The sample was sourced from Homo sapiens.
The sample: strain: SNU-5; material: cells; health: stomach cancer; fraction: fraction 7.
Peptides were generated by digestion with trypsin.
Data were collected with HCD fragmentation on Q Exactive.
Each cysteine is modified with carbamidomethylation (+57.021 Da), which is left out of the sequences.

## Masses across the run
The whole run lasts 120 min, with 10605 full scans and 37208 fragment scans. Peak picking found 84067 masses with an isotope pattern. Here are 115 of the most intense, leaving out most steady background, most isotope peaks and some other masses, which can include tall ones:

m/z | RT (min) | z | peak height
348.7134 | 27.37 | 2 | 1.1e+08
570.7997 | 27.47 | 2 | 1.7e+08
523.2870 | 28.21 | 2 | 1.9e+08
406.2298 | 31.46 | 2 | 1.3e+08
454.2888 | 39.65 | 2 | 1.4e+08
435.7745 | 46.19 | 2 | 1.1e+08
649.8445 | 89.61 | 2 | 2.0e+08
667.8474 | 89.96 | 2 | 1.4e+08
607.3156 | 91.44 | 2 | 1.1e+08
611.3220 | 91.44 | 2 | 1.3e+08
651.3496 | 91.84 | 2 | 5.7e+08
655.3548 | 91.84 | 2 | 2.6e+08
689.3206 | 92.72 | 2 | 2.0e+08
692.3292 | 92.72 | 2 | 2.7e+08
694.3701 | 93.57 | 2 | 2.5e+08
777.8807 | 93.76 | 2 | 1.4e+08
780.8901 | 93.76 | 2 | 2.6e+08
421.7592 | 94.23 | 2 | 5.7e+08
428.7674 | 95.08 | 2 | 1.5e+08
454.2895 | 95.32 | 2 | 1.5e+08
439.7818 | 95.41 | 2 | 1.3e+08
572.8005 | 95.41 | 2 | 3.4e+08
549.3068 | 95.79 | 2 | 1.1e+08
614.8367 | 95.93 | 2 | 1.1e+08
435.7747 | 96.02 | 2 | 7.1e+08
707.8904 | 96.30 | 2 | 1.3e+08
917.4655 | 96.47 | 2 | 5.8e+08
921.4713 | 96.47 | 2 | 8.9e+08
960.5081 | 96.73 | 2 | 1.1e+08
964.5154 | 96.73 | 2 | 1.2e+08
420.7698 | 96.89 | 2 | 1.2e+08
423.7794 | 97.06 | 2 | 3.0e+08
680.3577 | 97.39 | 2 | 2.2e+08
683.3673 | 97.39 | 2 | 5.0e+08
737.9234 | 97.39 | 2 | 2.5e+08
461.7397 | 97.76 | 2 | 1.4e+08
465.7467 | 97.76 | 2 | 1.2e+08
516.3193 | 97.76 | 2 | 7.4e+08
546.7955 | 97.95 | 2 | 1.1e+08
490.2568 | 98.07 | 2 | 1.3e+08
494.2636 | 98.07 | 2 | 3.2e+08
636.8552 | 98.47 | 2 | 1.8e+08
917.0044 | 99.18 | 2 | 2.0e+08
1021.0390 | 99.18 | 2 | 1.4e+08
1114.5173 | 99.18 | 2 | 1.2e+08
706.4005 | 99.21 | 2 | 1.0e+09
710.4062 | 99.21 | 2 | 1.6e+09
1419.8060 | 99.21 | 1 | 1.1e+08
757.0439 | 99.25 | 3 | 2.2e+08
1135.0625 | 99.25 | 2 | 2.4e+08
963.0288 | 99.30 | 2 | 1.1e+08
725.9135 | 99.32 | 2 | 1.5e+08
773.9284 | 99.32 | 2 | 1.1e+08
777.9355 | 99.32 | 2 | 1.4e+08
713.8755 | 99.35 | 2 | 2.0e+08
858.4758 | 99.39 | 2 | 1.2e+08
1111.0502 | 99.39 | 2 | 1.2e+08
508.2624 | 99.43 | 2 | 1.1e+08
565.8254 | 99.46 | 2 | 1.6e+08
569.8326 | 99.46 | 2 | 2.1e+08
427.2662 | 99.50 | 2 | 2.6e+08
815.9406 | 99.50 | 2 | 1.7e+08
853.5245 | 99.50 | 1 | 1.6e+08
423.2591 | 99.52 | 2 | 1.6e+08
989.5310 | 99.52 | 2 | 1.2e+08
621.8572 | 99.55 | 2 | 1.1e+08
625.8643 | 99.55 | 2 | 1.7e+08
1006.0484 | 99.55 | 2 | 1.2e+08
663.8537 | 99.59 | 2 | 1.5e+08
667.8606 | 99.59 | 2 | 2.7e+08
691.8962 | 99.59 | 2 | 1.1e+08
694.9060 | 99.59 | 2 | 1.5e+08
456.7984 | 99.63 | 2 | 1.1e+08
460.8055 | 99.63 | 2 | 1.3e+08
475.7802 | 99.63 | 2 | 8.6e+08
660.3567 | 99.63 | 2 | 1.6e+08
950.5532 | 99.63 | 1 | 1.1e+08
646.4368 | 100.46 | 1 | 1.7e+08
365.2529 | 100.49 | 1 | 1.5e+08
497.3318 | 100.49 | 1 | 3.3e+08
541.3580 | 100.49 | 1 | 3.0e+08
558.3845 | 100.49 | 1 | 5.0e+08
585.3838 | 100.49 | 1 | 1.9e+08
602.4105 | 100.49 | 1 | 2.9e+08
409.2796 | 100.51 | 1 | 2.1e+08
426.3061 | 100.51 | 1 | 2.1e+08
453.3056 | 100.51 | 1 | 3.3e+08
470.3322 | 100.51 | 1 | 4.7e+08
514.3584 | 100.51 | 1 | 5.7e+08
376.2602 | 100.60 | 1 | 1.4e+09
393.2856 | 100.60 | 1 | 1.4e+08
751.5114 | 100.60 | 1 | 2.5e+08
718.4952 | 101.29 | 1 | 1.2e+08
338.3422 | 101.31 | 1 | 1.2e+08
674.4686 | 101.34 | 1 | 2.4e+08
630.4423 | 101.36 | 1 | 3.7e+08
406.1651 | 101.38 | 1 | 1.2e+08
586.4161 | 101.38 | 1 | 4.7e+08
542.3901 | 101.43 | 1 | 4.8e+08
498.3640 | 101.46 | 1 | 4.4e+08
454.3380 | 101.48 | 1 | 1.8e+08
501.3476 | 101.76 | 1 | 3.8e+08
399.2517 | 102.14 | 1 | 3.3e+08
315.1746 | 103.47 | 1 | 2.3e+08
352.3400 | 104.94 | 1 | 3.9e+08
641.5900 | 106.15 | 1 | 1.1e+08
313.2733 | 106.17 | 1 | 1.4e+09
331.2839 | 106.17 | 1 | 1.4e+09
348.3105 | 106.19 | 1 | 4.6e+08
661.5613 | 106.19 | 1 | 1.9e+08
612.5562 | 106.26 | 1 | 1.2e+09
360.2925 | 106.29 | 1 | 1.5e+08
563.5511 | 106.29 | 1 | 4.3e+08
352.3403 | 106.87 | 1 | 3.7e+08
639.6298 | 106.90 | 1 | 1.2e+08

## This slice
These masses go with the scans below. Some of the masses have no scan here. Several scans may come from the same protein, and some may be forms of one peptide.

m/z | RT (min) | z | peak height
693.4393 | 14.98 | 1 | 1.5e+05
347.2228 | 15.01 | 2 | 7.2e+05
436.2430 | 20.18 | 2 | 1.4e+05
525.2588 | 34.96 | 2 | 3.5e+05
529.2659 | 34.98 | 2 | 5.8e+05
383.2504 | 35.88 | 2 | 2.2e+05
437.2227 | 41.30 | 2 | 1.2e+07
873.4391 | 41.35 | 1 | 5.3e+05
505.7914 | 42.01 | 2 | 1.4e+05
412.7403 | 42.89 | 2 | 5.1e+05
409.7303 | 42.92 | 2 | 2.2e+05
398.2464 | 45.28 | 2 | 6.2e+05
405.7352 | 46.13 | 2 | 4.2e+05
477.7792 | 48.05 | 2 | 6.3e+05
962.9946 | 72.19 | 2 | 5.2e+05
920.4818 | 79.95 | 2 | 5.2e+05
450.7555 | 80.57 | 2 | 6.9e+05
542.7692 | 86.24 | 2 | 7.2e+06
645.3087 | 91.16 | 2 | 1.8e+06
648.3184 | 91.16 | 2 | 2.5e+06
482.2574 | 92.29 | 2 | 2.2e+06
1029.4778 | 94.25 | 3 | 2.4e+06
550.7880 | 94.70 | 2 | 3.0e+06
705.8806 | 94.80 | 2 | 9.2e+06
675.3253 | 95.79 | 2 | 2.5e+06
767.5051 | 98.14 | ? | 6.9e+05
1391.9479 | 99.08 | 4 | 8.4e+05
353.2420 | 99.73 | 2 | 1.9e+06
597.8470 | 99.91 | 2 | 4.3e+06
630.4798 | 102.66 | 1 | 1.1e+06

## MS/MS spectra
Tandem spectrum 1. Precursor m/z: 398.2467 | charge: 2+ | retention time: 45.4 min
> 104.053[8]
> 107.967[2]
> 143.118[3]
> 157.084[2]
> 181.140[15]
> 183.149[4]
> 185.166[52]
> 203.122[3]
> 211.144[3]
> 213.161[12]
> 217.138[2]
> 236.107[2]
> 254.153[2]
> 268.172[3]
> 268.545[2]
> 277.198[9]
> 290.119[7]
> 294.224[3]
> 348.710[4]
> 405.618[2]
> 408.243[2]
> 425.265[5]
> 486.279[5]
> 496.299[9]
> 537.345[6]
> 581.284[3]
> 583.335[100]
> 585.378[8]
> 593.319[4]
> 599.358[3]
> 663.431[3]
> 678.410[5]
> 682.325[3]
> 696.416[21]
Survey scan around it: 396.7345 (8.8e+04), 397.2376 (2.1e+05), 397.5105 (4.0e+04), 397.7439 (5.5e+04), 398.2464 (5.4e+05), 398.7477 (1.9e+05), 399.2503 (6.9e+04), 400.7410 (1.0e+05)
Plausible peptides:
1) VLSAMIR[Label:13C(6)] (confidence 0.99)
Source protein: 5-hydroxymethyl-dUMP N-hydrolase (DNPH1, O43598)
Peak labels:
  104.05 M immonium
  181.14 y1
  185.17 a2
  213.16 b2
  277.20 y2-NH3
  290.12 int(SAM)
  294.22 y2
  348.71 y6 2+
  408.24 y3-NH3
  425.27 y3
  496.30 y4
  583.34 y5
  678.41 y6-H2O
  696.42 y6

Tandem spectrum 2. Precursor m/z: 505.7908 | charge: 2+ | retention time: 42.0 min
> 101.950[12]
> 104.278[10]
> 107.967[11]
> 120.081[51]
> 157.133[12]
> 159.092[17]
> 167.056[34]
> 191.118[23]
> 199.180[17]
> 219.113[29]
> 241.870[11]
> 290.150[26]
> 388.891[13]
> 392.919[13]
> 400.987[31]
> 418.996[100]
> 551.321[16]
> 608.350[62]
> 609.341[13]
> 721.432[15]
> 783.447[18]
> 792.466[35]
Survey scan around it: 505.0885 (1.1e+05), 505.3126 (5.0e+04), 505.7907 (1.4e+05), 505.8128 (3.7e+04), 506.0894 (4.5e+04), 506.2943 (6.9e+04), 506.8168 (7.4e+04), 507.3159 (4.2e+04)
Plausible peptides:
1) FAAIGPTTAR[Label:13C(6)] (confidence 0.90)
Source protein: Uroporphyrinogen-III synthase (Mgu, P10746)
Peak labels:
  120.08 F immonium
  191.12 a2
  219.11 b2
  290.15 b3
  551.32 y5
  608.35 y6
  721.43 y7
  792.47 y8

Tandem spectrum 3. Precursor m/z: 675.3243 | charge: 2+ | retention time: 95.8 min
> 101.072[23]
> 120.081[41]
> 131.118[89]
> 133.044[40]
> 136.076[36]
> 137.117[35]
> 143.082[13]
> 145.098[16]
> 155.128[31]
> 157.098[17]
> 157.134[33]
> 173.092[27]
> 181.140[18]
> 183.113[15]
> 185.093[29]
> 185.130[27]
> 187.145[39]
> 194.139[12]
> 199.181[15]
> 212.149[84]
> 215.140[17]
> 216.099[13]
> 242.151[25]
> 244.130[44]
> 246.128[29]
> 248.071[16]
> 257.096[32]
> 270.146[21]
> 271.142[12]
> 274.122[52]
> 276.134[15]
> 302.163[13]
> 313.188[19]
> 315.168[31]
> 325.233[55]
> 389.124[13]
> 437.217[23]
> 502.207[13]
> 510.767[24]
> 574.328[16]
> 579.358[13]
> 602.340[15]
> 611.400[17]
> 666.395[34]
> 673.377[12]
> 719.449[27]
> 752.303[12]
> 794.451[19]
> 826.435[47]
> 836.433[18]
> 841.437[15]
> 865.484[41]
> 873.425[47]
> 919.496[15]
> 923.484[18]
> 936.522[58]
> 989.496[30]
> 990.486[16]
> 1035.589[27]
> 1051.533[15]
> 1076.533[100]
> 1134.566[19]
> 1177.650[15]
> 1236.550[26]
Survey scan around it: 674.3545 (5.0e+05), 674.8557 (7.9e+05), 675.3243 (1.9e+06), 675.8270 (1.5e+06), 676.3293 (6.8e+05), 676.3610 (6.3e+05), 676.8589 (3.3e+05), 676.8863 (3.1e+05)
Plausible peptides:
1) ICSYCNNILGK[Label:13C(6)15N(2)] (confidence 0.99)
Source protein: LIM domain only protein 7 (LMO7, Q8WWI1)
Peak labels:
  133.04 C(cam) immonium
  136.08 Y immonium
  137.12 y1-H2O
  155.13 y1
  194.14 y2-H2O
  212.15 y2
  246.13 a2
  274.12 b2
  325.23 y3
  389.12 int(CNN)
  502.21 int(CNNI)
  826.44 y7
  989.50 y8
  1076.53 y9
  1236.55 y10

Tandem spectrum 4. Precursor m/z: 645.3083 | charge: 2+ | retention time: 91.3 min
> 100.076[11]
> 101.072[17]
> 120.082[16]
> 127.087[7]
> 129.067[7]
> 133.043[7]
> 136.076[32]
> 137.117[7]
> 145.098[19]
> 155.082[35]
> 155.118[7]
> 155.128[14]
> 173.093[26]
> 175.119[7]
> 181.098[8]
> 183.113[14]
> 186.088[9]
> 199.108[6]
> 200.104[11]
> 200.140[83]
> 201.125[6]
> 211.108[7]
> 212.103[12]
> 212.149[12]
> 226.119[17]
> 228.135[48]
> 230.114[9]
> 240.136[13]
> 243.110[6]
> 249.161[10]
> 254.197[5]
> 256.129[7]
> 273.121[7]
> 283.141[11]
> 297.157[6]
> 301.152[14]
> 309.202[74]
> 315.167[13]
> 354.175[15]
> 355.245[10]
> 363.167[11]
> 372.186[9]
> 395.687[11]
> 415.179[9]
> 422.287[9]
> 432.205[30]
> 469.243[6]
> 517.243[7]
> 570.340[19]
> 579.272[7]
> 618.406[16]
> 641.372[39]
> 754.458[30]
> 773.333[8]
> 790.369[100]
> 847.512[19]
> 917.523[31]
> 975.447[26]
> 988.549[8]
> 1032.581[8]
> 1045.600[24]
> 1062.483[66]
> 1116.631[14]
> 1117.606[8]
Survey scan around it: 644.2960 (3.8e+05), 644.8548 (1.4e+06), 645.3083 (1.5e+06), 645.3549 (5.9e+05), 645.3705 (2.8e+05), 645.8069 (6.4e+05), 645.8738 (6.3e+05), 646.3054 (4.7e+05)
Plausible peptides:
1) NLSGQPNFPCR (confidence 0.99)
Source protein: Transmembrane 9 superfamily member 3 (TM9SF3, Q9HD45)
Peak labels:
  101.07 Q immonium
  120.08 F immonium
  133.04 C(cam) immonium
  175.12 y1
  200.14 a2
  211.11 b2-NH3
  228.14 b2
  273.12 int(SGQ)
  283.14 int(GQP)
  297.16 b3-H2O
  315.17 b3
  354.18 b4-H2O
  372.19 b4
  395.69 y6 2+
  415.18 y3-NH3
  432.21 y3
  579.27 y4
  790.37 y6
  975.45 y8
  1062.48 y9

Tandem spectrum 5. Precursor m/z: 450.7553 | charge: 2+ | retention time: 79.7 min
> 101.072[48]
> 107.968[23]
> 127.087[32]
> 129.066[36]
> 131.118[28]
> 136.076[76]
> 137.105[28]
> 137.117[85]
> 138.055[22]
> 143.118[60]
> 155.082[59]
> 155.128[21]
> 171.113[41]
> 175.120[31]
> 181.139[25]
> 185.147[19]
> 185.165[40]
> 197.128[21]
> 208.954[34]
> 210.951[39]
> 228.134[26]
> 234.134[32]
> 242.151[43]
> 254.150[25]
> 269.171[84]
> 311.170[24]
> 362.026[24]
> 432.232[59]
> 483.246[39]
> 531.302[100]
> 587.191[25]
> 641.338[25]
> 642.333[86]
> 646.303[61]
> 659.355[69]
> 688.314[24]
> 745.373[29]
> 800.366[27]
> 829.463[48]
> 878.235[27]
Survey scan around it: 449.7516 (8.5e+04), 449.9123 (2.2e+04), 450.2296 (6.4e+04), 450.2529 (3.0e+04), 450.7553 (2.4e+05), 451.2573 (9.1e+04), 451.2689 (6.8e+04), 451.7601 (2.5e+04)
Plausible peptides:
1) AGLQVYNK[Label:13C(6)15N(2)] (confidence 0.99)
Source protein: CD59 glycoprotein (CD59, P13987)
Peak labels:
  101.07 a2
  129.07 b2
  136.08 Y immonium
  137.12 y1-H2O
  143.12 int(GL-CO)
  155.13 y1
  171.11 int(GL)
  228.13 int(QV)
  242.15 b3
  269.17 y2
  432.23 y3
  531.30 y4
  642.33 y5-NH3
  659.36 y5
  829.46 y7

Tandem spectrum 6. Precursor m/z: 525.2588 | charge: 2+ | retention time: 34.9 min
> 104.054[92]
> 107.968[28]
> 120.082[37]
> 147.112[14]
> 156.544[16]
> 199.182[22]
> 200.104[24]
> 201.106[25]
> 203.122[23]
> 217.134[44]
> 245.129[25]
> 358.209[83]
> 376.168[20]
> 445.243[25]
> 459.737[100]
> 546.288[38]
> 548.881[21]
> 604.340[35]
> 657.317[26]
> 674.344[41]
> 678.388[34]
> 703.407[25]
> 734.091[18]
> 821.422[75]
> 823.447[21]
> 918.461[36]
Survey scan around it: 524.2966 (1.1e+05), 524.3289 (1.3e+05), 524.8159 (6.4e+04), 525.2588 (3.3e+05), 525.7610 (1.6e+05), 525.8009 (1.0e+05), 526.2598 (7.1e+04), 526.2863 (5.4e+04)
Plausible peptides:
1) MPFQTSPGGK (confidence 0.99)
Source protein: Methyl-CpG-binding protein 2 (MECP2, P51608)
Peak labels:
  104.05 M immonium
  120.08 F immonium
  147.11 y1
  201.11 a2
  217.13 int(PF-CO)
  245.13 int(PF)
  358.21 y4
  376.17 b3
  445.24 y5
  459.74 y9 2+
  546.29 y6
  657.32 y7-NH3
  674.34 y7
  821.42 y8
  918.46 y9

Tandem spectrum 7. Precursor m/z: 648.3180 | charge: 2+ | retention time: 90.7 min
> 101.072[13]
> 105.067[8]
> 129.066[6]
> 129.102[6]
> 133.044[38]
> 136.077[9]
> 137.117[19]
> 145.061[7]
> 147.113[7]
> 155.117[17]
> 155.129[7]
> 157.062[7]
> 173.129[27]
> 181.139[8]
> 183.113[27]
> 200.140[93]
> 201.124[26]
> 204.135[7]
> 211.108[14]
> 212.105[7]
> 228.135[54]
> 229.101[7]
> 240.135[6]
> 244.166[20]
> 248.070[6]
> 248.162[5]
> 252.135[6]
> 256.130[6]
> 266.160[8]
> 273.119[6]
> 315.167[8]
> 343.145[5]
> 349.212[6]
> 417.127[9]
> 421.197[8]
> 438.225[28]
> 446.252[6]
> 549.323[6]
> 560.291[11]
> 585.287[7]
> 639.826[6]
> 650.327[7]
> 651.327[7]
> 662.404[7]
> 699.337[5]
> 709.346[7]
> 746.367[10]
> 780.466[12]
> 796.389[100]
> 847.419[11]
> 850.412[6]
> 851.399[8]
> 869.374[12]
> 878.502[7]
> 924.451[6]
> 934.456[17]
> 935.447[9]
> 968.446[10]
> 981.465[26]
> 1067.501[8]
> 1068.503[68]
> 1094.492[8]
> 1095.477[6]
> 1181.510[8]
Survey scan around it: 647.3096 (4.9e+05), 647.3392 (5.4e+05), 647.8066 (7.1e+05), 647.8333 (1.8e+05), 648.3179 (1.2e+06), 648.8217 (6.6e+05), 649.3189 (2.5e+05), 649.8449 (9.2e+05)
Compared with scan 4, this peptide measures about 6.02 Da heavier. The peaks in common include that scan's b2 and b3. Shifted by that mass: scan 4's y1 to 181.14, y3 to 438.23, y4 to 585.29, y6 to 796.39, y8 to 981.47.
Plausible peptides:
1) NLSGQPNFPCR[Label:13C(6)] (confidence 0.99)
Source protein: Transmembrane 9 superfamily member 3 (TM9SF3, Q9HD45)
Peak labels:
  101.07 Q immonium
  133.04 C(cam) immonium
  145.06 int(SG)
  173.13 int(LS-CO)
  181.14 y1
  183.11 int(LS-H2O)
  200.14 a2
  201.12 int(LS)
  211.11 b2-NH3
  212.11 int(PN)
  228.14 b2
  273.12 int(SGQ)
  315.17 b3
  421.20 y3-NH3
  438.23 y3
  585.29 y4
  699.34 y5
  796.39 y6
  924.45 y7
  981.47 y8
  1068.50 y9

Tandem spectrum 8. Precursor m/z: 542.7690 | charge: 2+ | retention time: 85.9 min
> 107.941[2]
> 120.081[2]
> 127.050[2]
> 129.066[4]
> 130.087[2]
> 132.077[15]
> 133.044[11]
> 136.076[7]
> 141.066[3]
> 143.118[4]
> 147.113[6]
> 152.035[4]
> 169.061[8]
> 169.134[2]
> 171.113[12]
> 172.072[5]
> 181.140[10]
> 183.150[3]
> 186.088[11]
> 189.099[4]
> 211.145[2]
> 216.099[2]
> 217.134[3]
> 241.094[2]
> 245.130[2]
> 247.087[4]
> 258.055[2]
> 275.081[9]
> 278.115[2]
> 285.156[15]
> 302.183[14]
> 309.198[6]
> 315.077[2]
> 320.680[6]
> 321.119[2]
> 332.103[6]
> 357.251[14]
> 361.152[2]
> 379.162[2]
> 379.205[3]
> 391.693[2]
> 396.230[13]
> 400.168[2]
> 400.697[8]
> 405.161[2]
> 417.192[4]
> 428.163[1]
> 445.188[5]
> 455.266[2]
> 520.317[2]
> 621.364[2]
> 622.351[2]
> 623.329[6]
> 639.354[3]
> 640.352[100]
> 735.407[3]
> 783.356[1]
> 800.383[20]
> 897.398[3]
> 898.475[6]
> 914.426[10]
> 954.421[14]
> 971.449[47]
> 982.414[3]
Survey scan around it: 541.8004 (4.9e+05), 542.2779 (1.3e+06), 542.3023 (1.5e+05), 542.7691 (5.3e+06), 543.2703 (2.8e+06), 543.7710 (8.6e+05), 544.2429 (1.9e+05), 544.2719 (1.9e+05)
Plausible peptides:
1) IGNCPFSQR[Label:13C(6)] (confidence 0.99)
Source protein: Chloride intracellular channel protein 4 (CLIC4, Q9Y696) (or a close relative)
Peak labels:
  120.08 F immonium
  133.04 C(cam) immonium
  143.12 a2
  171.11 b2
  172.07 int(GN)
  181.14 y1
  216.10 int(SQ)
  217.13 int(PF-CO)
  245.13 int(PF)
  247.09 int(NC-CO)
  275.08 int(NC)
  285.16 b3
  309.20 y2
  320.68 y5 2+
  332.10 int(GNC)
  379.21 y3-NH3
  391.69 y6-H2O 2+
  396.23 y3
  400.70 y6 2+
  405.16 int(CPF)
  417.19 a4
  428.16 b4-NH3
  445.19 b4
  623.33 y5-NH3
  640.35 y5
  783.36 y6-NH3
  800.38 y6
  897.40 y7-NH3
  914.43 y7
  954.42 y8-NH3
  971.45 y8

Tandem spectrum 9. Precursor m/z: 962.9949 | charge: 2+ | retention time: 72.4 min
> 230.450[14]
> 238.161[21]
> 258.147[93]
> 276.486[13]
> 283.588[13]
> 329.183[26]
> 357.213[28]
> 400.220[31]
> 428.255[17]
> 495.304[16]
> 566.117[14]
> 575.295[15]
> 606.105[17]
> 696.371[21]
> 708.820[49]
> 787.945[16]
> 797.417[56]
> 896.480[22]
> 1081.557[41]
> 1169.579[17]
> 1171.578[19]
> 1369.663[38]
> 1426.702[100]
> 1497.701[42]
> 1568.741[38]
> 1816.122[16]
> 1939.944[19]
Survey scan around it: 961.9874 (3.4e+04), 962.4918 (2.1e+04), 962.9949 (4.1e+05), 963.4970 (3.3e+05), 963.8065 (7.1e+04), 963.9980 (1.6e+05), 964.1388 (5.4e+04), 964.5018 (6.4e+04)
Plausible peptides:
1) SAVVAAGGGSSGQVTSNGSIGR[Label:13C(6)] (confidence 0.99)
Source protein: Putative lipid scramblase CLPTM1 (CLPTM1, O96005)
Peak labels:
  238.16 y2
  258.15 b3
  329.18 int(QVT)
  357.21 b4
  428.26 b5
  495.30 y5
  696.37 y7
  797.42 y8
  896.48 y9
  1081.56 y11
  1369.66 y15
  1426.70 y16
  1568.74 y18

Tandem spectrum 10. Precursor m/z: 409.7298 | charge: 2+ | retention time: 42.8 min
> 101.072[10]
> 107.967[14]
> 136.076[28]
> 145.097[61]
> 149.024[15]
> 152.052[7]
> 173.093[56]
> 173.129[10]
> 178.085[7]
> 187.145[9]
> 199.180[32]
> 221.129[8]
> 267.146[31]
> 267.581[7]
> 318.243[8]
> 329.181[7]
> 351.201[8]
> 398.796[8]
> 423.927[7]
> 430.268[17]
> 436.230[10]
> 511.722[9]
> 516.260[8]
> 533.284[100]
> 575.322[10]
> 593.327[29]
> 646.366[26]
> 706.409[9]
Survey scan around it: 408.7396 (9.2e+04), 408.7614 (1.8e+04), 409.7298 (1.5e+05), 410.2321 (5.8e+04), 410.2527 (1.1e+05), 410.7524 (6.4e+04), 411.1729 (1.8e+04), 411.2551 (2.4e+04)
Plausible peptides:
1) TALPFNR (confidence 0.85)
Source protein: LIM domain only protein 7 (LMO7, Q8WWI1)
Peak labels:
  145.10 a2
  173.09 b2
  267.15 y4 2+
  436.23 y3
  516.26 y4-NH3
  533.28 y4
  646.37 y5

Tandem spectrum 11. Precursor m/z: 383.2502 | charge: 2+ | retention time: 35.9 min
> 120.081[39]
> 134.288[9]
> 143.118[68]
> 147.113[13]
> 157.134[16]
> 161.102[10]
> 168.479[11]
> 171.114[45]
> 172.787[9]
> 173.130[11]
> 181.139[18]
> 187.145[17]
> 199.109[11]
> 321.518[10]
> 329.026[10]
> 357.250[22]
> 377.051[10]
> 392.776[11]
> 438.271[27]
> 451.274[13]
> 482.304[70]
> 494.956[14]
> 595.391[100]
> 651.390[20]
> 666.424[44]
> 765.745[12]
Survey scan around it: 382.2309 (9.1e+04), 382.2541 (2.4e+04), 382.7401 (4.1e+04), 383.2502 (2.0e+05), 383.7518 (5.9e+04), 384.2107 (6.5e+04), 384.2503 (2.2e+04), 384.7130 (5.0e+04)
Plausible peptides:
1) VALSTLR[Label:13C(6)] (confidence 0.99)
Source protein: Ribonuclease P protein subunit p40 (RPP40, O75818)
Peak labels:
  143.12 a2
  171.11 b2
  181.14 y1
  482.30 y4
  595.39 y5
  666.42 y6

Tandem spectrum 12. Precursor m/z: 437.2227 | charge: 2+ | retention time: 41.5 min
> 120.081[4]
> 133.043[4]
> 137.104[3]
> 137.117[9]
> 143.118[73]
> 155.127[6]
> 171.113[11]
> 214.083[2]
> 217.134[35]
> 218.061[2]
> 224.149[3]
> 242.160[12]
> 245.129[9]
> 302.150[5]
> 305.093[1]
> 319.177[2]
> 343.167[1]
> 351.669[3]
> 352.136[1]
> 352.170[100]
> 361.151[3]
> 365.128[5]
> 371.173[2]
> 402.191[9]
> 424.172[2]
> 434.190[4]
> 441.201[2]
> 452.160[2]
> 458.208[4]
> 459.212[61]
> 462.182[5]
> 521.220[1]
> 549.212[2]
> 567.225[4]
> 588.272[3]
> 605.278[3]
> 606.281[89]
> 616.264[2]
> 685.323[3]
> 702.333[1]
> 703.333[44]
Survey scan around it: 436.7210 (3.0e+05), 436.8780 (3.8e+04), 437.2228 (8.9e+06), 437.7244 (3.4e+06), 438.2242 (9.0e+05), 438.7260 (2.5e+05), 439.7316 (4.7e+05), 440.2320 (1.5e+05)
Plausible peptides:
1) GLPFGCSK[Label:13C(6)15N(2)] (confidence 0.99)
Source protein: Heterogeneous nuclear ribonucleoprotein H3 (HNRNPH3, P31942) (or a close relative)
Peak labels:
  120.08 F immonium
  133.04 C(cam) immonium
  137.12 y1-H2O
  143.12 a2
  155.13 y1
  171.11 b2
  217.13 int(PF-CO)
  218.06 int(GC)
  224.15 y2-H2O
  242.16 y2
  245.13 int(PF)
  302.15 int(PFG)
  305.09 int(GCS)
  343.17 y6-H2O 2+
  352.17 y6 2+
  365.13 int(FGC)
  402.19 y3
  441.20 y4-H2O
  452.16 int(FGCS)
  459.21 y4
  462.18 int(PFGC)
  549.21 int(PFGCS)
  588.27 y5-H2O
  606.28 y5
  685.32 y6-H2O
  703.33 y6

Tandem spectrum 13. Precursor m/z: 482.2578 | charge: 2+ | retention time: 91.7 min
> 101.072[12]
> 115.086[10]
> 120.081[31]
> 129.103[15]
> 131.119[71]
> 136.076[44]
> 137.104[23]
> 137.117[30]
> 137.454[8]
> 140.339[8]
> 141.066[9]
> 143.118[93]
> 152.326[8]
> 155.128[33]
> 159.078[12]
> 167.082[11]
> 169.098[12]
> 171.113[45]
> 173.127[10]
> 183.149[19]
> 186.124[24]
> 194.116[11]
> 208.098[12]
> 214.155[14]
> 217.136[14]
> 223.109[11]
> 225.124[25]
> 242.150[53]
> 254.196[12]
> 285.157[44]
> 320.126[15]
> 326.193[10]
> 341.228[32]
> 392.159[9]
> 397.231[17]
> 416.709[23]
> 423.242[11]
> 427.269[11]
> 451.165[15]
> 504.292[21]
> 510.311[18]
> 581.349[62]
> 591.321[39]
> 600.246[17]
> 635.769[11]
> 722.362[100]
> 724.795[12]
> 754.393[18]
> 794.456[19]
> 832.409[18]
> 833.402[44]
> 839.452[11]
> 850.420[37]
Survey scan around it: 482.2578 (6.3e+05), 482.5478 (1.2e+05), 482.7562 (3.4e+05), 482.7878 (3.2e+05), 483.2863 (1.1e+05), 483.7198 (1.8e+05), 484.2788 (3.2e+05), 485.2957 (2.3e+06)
Plausible peptides:
1) IQMSYSVK[Label:13C(6)15N(2)] (confidence 0.99)
Source protein: Transmembrane 9 superfamily member 3 (TM9SF3, Q9HD45)
Peak labels:
  101.07 Q immonium
  136.08 Y immonium
  137.12 y1-H2O
  155.13 y1
  214.16 a2
  225.12 b2-NH3
  242.15 b2
  254.20 y2
  341.23 y3
  416.71 y7-H2O 2+
  504.29 y4
  591.32 y5
  722.36 y6
  832.41 y7-H2O
  833.40 y7-NH3
  850.42 y7

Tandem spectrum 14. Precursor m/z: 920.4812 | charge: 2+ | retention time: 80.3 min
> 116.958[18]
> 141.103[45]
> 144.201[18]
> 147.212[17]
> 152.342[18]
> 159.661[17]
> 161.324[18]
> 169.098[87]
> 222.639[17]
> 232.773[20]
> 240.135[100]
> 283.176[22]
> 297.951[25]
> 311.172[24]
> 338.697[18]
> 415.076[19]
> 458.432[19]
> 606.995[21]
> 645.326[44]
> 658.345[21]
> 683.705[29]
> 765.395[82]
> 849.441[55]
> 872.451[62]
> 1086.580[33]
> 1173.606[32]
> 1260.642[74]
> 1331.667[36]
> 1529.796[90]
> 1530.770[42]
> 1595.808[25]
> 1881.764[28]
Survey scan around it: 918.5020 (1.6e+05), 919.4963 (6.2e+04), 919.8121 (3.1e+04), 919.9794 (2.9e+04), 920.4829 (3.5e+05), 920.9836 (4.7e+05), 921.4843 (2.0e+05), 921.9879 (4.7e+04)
Plausible peptides:
1) AAPAPTASSTININTSTSK[Label:13C(6)15N(2)] (confidence 0.99)
Source protein: CDK2-associated and cullin domain-containing protein 1 (CACUL1, Q86Y37)
Peak labels:
  141.10 int(AP-CO)
  169.10 int(AP)
  240.14 b3
  283.18 a4
  311.17 b4
  645.33 y6
  765.40 y15 2+
  849.44 y17 2+
  872.45 y8
  1086.58 y10
  1173.61 y11
  1260.64 y12
  1331.67 y13
  1529.80 y15

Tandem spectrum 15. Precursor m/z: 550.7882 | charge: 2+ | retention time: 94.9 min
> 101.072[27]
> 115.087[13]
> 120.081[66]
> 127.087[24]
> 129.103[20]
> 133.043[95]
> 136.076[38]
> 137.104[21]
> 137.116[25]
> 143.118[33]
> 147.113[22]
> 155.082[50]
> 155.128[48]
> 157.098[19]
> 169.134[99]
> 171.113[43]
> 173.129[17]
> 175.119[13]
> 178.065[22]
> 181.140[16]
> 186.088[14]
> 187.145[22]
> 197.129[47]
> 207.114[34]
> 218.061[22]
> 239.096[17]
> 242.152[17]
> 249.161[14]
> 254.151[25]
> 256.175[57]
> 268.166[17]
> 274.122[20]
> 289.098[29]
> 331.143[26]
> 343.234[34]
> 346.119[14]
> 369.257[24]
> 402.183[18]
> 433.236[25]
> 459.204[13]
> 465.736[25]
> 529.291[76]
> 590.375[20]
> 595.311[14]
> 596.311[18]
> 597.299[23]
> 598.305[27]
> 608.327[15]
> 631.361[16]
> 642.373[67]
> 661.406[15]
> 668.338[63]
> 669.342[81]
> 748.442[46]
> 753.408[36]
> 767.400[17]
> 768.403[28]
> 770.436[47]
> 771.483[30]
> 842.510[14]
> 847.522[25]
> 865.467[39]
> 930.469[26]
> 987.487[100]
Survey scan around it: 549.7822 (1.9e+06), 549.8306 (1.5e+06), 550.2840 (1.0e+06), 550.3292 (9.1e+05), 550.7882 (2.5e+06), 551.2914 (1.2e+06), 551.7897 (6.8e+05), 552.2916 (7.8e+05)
Plausible peptides:
1) LGCQICLTK[Label:13C(6)15N(2)] (confidence 0.99)
Source protein: Adrenodoxin, mitochondrial (FDX1, P10109)
Peak labels:
  101.07 Q immonium
  133.04 C(cam) immonium
  137.12 y1-H2O
  143.12 a2
  155.13 y1
  171.11 b2
  256.18 y2
  331.14 b3
  346.12 int(GCQ)
  369.26 y3
  402.18 int(CQI)
  459.20 b4
  465.74 y7 2+
  529.29 y4
  642.37 y5
  753.41 y6-NH3
  770.44 y6
  930.47 y7
  987.49 y8

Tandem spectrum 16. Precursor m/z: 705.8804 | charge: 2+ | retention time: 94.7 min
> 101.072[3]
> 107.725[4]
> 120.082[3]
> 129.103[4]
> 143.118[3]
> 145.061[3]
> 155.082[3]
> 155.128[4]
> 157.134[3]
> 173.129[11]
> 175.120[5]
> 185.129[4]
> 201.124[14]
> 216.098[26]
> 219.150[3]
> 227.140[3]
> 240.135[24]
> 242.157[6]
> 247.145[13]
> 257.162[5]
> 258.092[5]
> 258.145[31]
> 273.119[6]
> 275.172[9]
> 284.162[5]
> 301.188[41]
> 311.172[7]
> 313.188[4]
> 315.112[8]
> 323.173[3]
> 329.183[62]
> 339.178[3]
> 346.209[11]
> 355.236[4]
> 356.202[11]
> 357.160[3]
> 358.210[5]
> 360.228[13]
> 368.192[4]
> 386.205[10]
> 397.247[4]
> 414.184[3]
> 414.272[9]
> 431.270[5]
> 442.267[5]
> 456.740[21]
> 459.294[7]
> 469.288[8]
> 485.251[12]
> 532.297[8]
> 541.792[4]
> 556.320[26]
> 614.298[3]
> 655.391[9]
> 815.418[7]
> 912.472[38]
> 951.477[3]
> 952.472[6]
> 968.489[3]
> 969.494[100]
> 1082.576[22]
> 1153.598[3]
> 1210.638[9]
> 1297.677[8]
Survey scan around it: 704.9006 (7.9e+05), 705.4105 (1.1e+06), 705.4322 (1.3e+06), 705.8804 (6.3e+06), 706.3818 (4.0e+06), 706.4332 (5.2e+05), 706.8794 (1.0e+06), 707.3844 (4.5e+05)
Plausible peptides:
1) ISGAIGPCVSLNSK[Label:13C(6)15N(2)] (confidence 0.99)
Source protein: Protein transport protein Sec23A (SEC23A, Q15436)
Peak labels:
  145.06 int(SG)
  155.08 int(GP)
  155.13 y1
  157.13 int(AI-CO)
  173.13 a2
  185.13 int(AI)
  201.12 b2
  216.10 int(SGA)
  240.14 b3-H2O
  242.16 y2
  258.09 int(PC)
  258.15 b3
  301.19 a4
  311.17 b4-H2O
  315.11 int(GPC)
  329.18 b4
  339.18 y3-NH3
  356.20 y3
  357.16 int(PCV)
  414.18 int(GPCV)
  414.27 a5
  442.27 b5
  456.74 y8 2+
  469.29 y4
  485.25 y9 2+
  541.79 y10 2+
  556.32 y5
  655.39 y6
  815.42 y7
  912.47 y8
  951.48 y9-H2O
  952.47 y9-NH3
  969.49 y9
  1082.58 y10
  1210.64 y12
  1297.68 y13

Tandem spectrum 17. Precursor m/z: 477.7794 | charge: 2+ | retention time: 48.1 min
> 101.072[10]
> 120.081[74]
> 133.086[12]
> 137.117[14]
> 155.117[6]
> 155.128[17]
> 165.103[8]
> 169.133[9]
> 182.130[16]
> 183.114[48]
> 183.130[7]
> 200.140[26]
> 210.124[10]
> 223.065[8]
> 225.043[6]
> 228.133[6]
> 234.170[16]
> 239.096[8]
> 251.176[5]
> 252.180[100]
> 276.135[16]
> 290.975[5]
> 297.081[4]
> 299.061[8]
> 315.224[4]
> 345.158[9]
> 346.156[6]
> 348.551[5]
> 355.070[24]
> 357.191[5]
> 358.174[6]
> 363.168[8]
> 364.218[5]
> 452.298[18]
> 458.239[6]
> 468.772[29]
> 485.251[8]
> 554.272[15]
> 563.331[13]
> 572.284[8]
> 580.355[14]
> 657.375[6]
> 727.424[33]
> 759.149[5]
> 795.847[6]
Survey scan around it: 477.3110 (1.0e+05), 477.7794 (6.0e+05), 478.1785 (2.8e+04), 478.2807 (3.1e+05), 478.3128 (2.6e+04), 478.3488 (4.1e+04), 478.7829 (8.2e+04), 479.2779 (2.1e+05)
Plausible peptides:
1) QVFQSLPK[Label:13C(6)15N(2)] (confidence 0.99)
Source protein: Mitochondrial import inner membrane translocase subunit TIM14 (DNAJC19, Q96DA6)
Peak labels:
  101.07 a1
  120.08 F immonium
  137.12 y1-H2O
  155.13 y1
  200.14 a2
  210.12 b2-H2O
  228.13 b2
  234.17 y2-H2O
  252.18 y2
  276.14 int(FQ)
  345.16 int(FQS-H2O)
  357.19 b3-H2O
  358.17 b3-NH3
  363.17 int(FQS)
  364.22 y6 2+
  452.30 y4
  468.77 precursor-H2O 2+
  485.25 b4-H2O
  563.33 y5-NH3
  572.28 b5-H2O
  580.36 y5
  727.42 y6

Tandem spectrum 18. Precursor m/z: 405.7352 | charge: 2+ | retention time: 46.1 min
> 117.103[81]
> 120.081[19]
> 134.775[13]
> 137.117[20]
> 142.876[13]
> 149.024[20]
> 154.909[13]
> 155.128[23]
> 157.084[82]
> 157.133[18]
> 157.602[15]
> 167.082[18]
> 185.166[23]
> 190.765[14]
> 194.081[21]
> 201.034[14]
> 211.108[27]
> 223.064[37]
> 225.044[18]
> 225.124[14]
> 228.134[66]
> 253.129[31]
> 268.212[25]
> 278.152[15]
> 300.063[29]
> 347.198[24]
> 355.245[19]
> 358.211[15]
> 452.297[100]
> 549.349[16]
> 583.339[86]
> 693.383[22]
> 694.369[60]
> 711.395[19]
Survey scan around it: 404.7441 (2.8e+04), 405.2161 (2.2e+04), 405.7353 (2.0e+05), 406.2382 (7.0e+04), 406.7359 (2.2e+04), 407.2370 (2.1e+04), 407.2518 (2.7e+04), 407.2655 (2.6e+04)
Plausible peptides:
1) VQMPSLK[Label:13C(6)15N(2)] (confidence 0.99)
Source protein: Protein AHNAK2 (AHNAK2, Q8IVF2)
Peak labels:
  137.12 y1-H2O
  155.13 y1
  211.11 b2-NH3
  228.13 b2
  268.21 y2
  347.20 y6-H2O 2+
  355.25 y3
  452.30 y4
  583.34 y5
  693.38 y6-H2O
  694.37 y6-NH3
  711.40 y6

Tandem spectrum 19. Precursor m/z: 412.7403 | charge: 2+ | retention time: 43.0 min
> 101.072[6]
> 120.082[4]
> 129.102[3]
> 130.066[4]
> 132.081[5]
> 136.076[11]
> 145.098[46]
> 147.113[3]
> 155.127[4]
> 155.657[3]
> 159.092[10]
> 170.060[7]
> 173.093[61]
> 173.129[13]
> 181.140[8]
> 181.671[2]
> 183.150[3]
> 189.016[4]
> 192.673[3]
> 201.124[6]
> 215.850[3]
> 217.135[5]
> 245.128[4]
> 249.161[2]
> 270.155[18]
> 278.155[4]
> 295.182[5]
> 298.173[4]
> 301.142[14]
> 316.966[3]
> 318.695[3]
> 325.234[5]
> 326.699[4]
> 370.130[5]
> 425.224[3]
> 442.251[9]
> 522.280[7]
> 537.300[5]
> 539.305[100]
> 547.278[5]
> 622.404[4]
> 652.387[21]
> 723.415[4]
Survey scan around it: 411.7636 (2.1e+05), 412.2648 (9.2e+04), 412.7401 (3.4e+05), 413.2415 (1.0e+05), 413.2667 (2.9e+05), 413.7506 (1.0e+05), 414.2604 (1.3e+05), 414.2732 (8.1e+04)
Against scan 10, the neutral mass is about 6.02 Da heavier. Shared peaks include scan 10's b2. Moved by the same mass, divided by the ion's charge: that scan's y3 to 442.25, y4 to 539.31, y4 2+ to 270.16, y5 to 652.39.
Plausible peptides:
1) TALPFNR[Label:13C(6)] (confidence 0.99)
Source protein: LIM domain only protein 7 (LMO7, Q8WWI1)
Peak labels:
  120.08 F immonium
  145.10 a2
  173.09 b2
  181.14 y1
  217.14 int(PF-CO)
  245.13 int(PF)
  270.16 y4 2+
  278.16 y2-NH3
  295.18 y2
  326.70 y5 2+
  425.22 y3-NH3
  442.25 y3
  522.28 y4-NH3
  539.31 y4
  652.39 y5
  723.42 y6

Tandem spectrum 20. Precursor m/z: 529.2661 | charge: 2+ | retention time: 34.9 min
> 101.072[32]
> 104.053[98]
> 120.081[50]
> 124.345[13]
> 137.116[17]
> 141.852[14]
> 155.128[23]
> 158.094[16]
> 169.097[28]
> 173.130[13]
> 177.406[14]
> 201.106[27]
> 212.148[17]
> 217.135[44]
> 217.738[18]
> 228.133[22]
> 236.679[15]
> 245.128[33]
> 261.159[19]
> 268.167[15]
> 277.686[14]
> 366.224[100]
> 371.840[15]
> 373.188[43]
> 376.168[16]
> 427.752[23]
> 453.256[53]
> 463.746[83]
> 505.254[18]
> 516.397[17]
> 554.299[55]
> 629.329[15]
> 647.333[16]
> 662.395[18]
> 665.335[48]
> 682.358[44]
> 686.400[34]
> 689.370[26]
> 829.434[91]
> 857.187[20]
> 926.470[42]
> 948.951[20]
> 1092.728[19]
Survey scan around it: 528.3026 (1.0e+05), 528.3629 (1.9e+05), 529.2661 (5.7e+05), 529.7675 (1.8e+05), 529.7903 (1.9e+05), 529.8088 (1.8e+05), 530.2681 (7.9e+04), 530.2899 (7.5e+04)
Compared with scan 6, the neutral mass is about 8.01 Da heavier. Recurring here: scan 6's b3. Shifted by that mass: that scan's y1 to 155.13, y4 to 366.22, y5 to 453.26, y6 to 554.30, y7 to 682.36.
Plausible peptides:
1) MPFQTSPGGK[Label:13C(6)15N(2)] (confidence 0.99)
Source protein: Methyl-CpG-binding protein 2 (MECP2, P51608)
Peak labels:
  101.07 Q immonium
  104.05 M immonium
  120.08 F immonium
  137.12 y1-H2O
  155.13 y1
  201.11 a2
  212.15 y2
  217.14 int(PF-CO)
  245.13 int(PF)
  366.22 y4
  373.19 int(PFQ)
  376.17 b3
  453.26 y5
  463.75 y9 2+
  554.30 y6
  665.34 y7-NH3
  682.36 y7
  829.43 y8
  926.47 y9

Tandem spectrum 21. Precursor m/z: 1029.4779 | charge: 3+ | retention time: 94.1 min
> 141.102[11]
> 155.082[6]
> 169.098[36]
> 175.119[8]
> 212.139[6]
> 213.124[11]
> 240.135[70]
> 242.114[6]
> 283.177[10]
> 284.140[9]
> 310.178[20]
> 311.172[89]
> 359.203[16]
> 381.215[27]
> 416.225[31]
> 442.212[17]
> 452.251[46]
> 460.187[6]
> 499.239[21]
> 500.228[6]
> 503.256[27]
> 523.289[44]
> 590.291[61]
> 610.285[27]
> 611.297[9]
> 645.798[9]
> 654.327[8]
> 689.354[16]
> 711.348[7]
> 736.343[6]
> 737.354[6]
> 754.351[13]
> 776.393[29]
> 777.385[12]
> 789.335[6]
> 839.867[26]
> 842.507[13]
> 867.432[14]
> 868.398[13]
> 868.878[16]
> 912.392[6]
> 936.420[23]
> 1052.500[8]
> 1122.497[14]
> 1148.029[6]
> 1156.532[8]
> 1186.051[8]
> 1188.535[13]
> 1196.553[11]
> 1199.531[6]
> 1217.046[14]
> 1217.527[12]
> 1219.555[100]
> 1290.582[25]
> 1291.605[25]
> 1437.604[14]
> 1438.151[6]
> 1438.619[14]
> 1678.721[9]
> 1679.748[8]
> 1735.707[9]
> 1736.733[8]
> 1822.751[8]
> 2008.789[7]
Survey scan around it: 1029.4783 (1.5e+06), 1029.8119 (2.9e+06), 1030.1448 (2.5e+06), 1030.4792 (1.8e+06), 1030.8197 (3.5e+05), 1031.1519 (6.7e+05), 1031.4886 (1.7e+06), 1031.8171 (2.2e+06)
Plausible peptides:
1) [Acetyl]-AVPAAAMGPSALGQSGPGSM[Oxidation]APWCSVSSGPSR (confidence 0.98)
Source protein: THO complex subunit 3 (THOC3, Q96J01)
Peak labels:
  141.10 int(PA-CO)
  155.08 int(GP)
  169.10 int(PA)
  175.12 y1
  213.12 b2
  240.14 int(PAA)
  242.11 int(GPS)
  284.14 int(PW)
  310.18 b3
  311.17 int(PAAA)
  359.20 y3
  381.22 b4
  416.23 y4
  442.21 int(PAAAM)
  452.25 b5
  460.19 int(PGSM[Oxidation]A)
  503.26 y5
  523.29 b6
  590.29 y6
  610.29 y11 2+
  645.80 y12 2+
  654.33 b7
  689.35 y7
  711.35 b8
  776.39 y8
  839.87 y16 2+
  936.42 y9
  1122.50 y10
  1156.53 y24-CH4SO 2+
  1188.54 y24 2+
  1217.05 y25 2+
  1219.56 y11
  1290.58 y12
  1437.60 y13
  1438.62 y13 iso1
  1678.72 y16
  1822.75 y18

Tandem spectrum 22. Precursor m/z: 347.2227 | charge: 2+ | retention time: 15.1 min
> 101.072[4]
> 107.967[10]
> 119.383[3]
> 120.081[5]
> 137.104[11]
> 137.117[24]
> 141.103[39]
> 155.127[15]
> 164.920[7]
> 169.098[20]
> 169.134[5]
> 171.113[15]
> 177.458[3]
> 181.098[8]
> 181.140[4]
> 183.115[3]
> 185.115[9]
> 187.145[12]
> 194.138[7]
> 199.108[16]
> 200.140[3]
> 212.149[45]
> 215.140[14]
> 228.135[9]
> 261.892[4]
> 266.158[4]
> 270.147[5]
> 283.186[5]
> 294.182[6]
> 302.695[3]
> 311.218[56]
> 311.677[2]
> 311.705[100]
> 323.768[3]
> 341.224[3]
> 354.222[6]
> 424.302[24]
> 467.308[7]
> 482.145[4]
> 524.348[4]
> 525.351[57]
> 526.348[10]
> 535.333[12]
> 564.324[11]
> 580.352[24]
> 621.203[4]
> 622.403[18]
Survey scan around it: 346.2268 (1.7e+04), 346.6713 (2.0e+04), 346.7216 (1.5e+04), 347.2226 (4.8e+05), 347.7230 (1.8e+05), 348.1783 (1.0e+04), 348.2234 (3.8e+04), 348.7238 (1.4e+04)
Plausible peptides:
1) APTIVGK[Label:13C(6)15N(2)] (confidence 0.99)
Source protein: Dolichyl-diphosphooligosaccharide--protein glycosyltransferase 48 kDa subunit (DDOST, P39656)
Peak labels:
  137.12 y1-H2O
  141.10 a2
  155.13 y1
  169.10 b2
  171.11 int(PT-CO)
  181.10 int(PT-H2O)
  187.15 int(TI-CO)
  194.14 y2-H2O
  199.11 int(PT)
  212.15 y2
  215.14 int(TI)
  270.15 b3
  311.22 y3
  311.71 y6 2+
  424.30 y4
  525.35 y5
  622.40 y6

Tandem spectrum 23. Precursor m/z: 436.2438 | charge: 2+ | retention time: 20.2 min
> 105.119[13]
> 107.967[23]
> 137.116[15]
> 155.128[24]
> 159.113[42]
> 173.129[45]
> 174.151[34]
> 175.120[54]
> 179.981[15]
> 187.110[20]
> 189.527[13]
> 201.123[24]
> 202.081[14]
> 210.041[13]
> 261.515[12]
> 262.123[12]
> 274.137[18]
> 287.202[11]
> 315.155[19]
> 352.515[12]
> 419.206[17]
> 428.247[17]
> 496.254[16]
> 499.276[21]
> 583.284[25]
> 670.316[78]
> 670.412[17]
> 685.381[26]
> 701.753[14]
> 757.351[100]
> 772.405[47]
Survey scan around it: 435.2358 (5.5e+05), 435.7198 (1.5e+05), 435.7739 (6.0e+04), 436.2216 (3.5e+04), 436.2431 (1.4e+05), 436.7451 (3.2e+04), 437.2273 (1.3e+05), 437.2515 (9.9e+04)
Plausible peptides:
1) VSSVALCK[Label:13C(6)15N(2)] (confidence 0.99)
Source protein: Importin-9 (IPO9, Q96P70)
Peak labels:
  137.12 y1-H2O
  155.13 y1
  159.11 a2
  187.11 b2
  274.14 b3
  315.16 y2
  428.25 y3
  499.28 y4
  685.38 y6
  772.41 y7

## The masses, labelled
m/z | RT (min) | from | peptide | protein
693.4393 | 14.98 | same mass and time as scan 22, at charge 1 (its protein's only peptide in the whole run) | APTIVGK[Label:13C(6)15N(2)] | DDOST (rests on one peptide)
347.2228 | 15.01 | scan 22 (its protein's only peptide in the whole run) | APTIVGK[Label:13C(6)15N(2)] | DDOST (rests on one peptide)
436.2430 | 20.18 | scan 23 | VSSVALCK[Label:13C(6)15N(2)] | IPO9
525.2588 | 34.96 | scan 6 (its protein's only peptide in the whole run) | MPFQTSPGGK | MECP2 (rests on one peptide)
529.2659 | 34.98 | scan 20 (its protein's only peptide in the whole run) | MPFQTSPGGK[Label:13C(6)15N(2)] | MECP2 (rests on one peptide)
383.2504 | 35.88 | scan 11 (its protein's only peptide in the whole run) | VALSTLR[Label:13C(6)] | RPP40 (rests on one peptide)
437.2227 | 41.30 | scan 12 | GLPFGCSK[Label:13C(6)15N(2)] | HNRNPH3 (or a close relative)
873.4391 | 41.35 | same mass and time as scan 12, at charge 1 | GLPFGCSK[Label:13C(6)15N(2)] | HNRNPH3 (or a close relative)
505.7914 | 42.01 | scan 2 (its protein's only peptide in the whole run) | FAAIGPTTAR[Label:13C(6)] | Mgu (rests on one peptide)
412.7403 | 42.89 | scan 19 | TALPFNR[Label:13C(6)] | LMO7
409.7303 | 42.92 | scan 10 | TALPFNR | LMO7
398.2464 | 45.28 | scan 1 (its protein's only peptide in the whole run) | VLSAMIR[Label:13C(6)] | DNPH1 (rests on one peptide)
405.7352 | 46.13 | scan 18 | VQMPSLK[Label:13C(6)15N(2)] | AHNAK2
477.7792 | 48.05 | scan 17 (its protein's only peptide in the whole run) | QVFQSLPK[Label:13C(6)15N(2)] | DNAJC19 (rests on one peptide)
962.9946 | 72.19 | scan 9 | SAVVAAGGGSSGQVTSNGSIGR[Label:13C(6)] | CLPTM1
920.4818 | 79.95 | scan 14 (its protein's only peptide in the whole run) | AAPAPTASSTININTSTSK[Label:13C(6)15N(2)] | CACUL1 (rests on one peptide)
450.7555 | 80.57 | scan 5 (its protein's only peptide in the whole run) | AGLQVYNK[Label:13C(6)15N(2)] | CD59 (rests on one peptide)
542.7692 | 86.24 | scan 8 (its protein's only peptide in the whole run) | IGNCPFSQR[Label:13C(6)] | CLIC4 (or a close relative) (rests on one peptide)
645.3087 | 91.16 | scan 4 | NLSGQPNFPCR | TM9SF3
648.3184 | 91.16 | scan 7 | NLSGQPNFPCR[Label:13C(6)] | TM9SF3
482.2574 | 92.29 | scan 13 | IQMSYSVK[Label:13C(6)15N(2)] | TM9SF3
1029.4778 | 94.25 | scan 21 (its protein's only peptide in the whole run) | [Acetyl]-AVPAAAMGPSALGQSGPGSM[Oxidation]APWCSVSSGPSR | THOC3 (rests on one peptide)
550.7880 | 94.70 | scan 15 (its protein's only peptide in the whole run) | LGCQICLTK[Label:13C(6)15N(2)] | FDX1 (rests on one peptide)
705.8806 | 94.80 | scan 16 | ISGAIGPCVSLNSK[Label:13C(6)15N(2)] | SEC23A
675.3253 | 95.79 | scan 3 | ICSYCNNILGK[Label:13C(6)15N(2)] | LMO7
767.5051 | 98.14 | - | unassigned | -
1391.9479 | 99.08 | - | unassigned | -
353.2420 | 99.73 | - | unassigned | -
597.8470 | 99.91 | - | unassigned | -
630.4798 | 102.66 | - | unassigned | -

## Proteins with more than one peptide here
- Scans 3, 10 and 19: 2 peptides of LIM domain only protein 7 (LMO7, Q8WWI1). These scans cover residues 306-312 and 1613-1623 of its 1683 residues.
- Scans 4, 7 and 13: 2 peptides of Transmembrane 9 superfamily member 3 (TM9SF3, Q9HD45). These scans cover residues 189-196 and 419-429 of its 589 residues.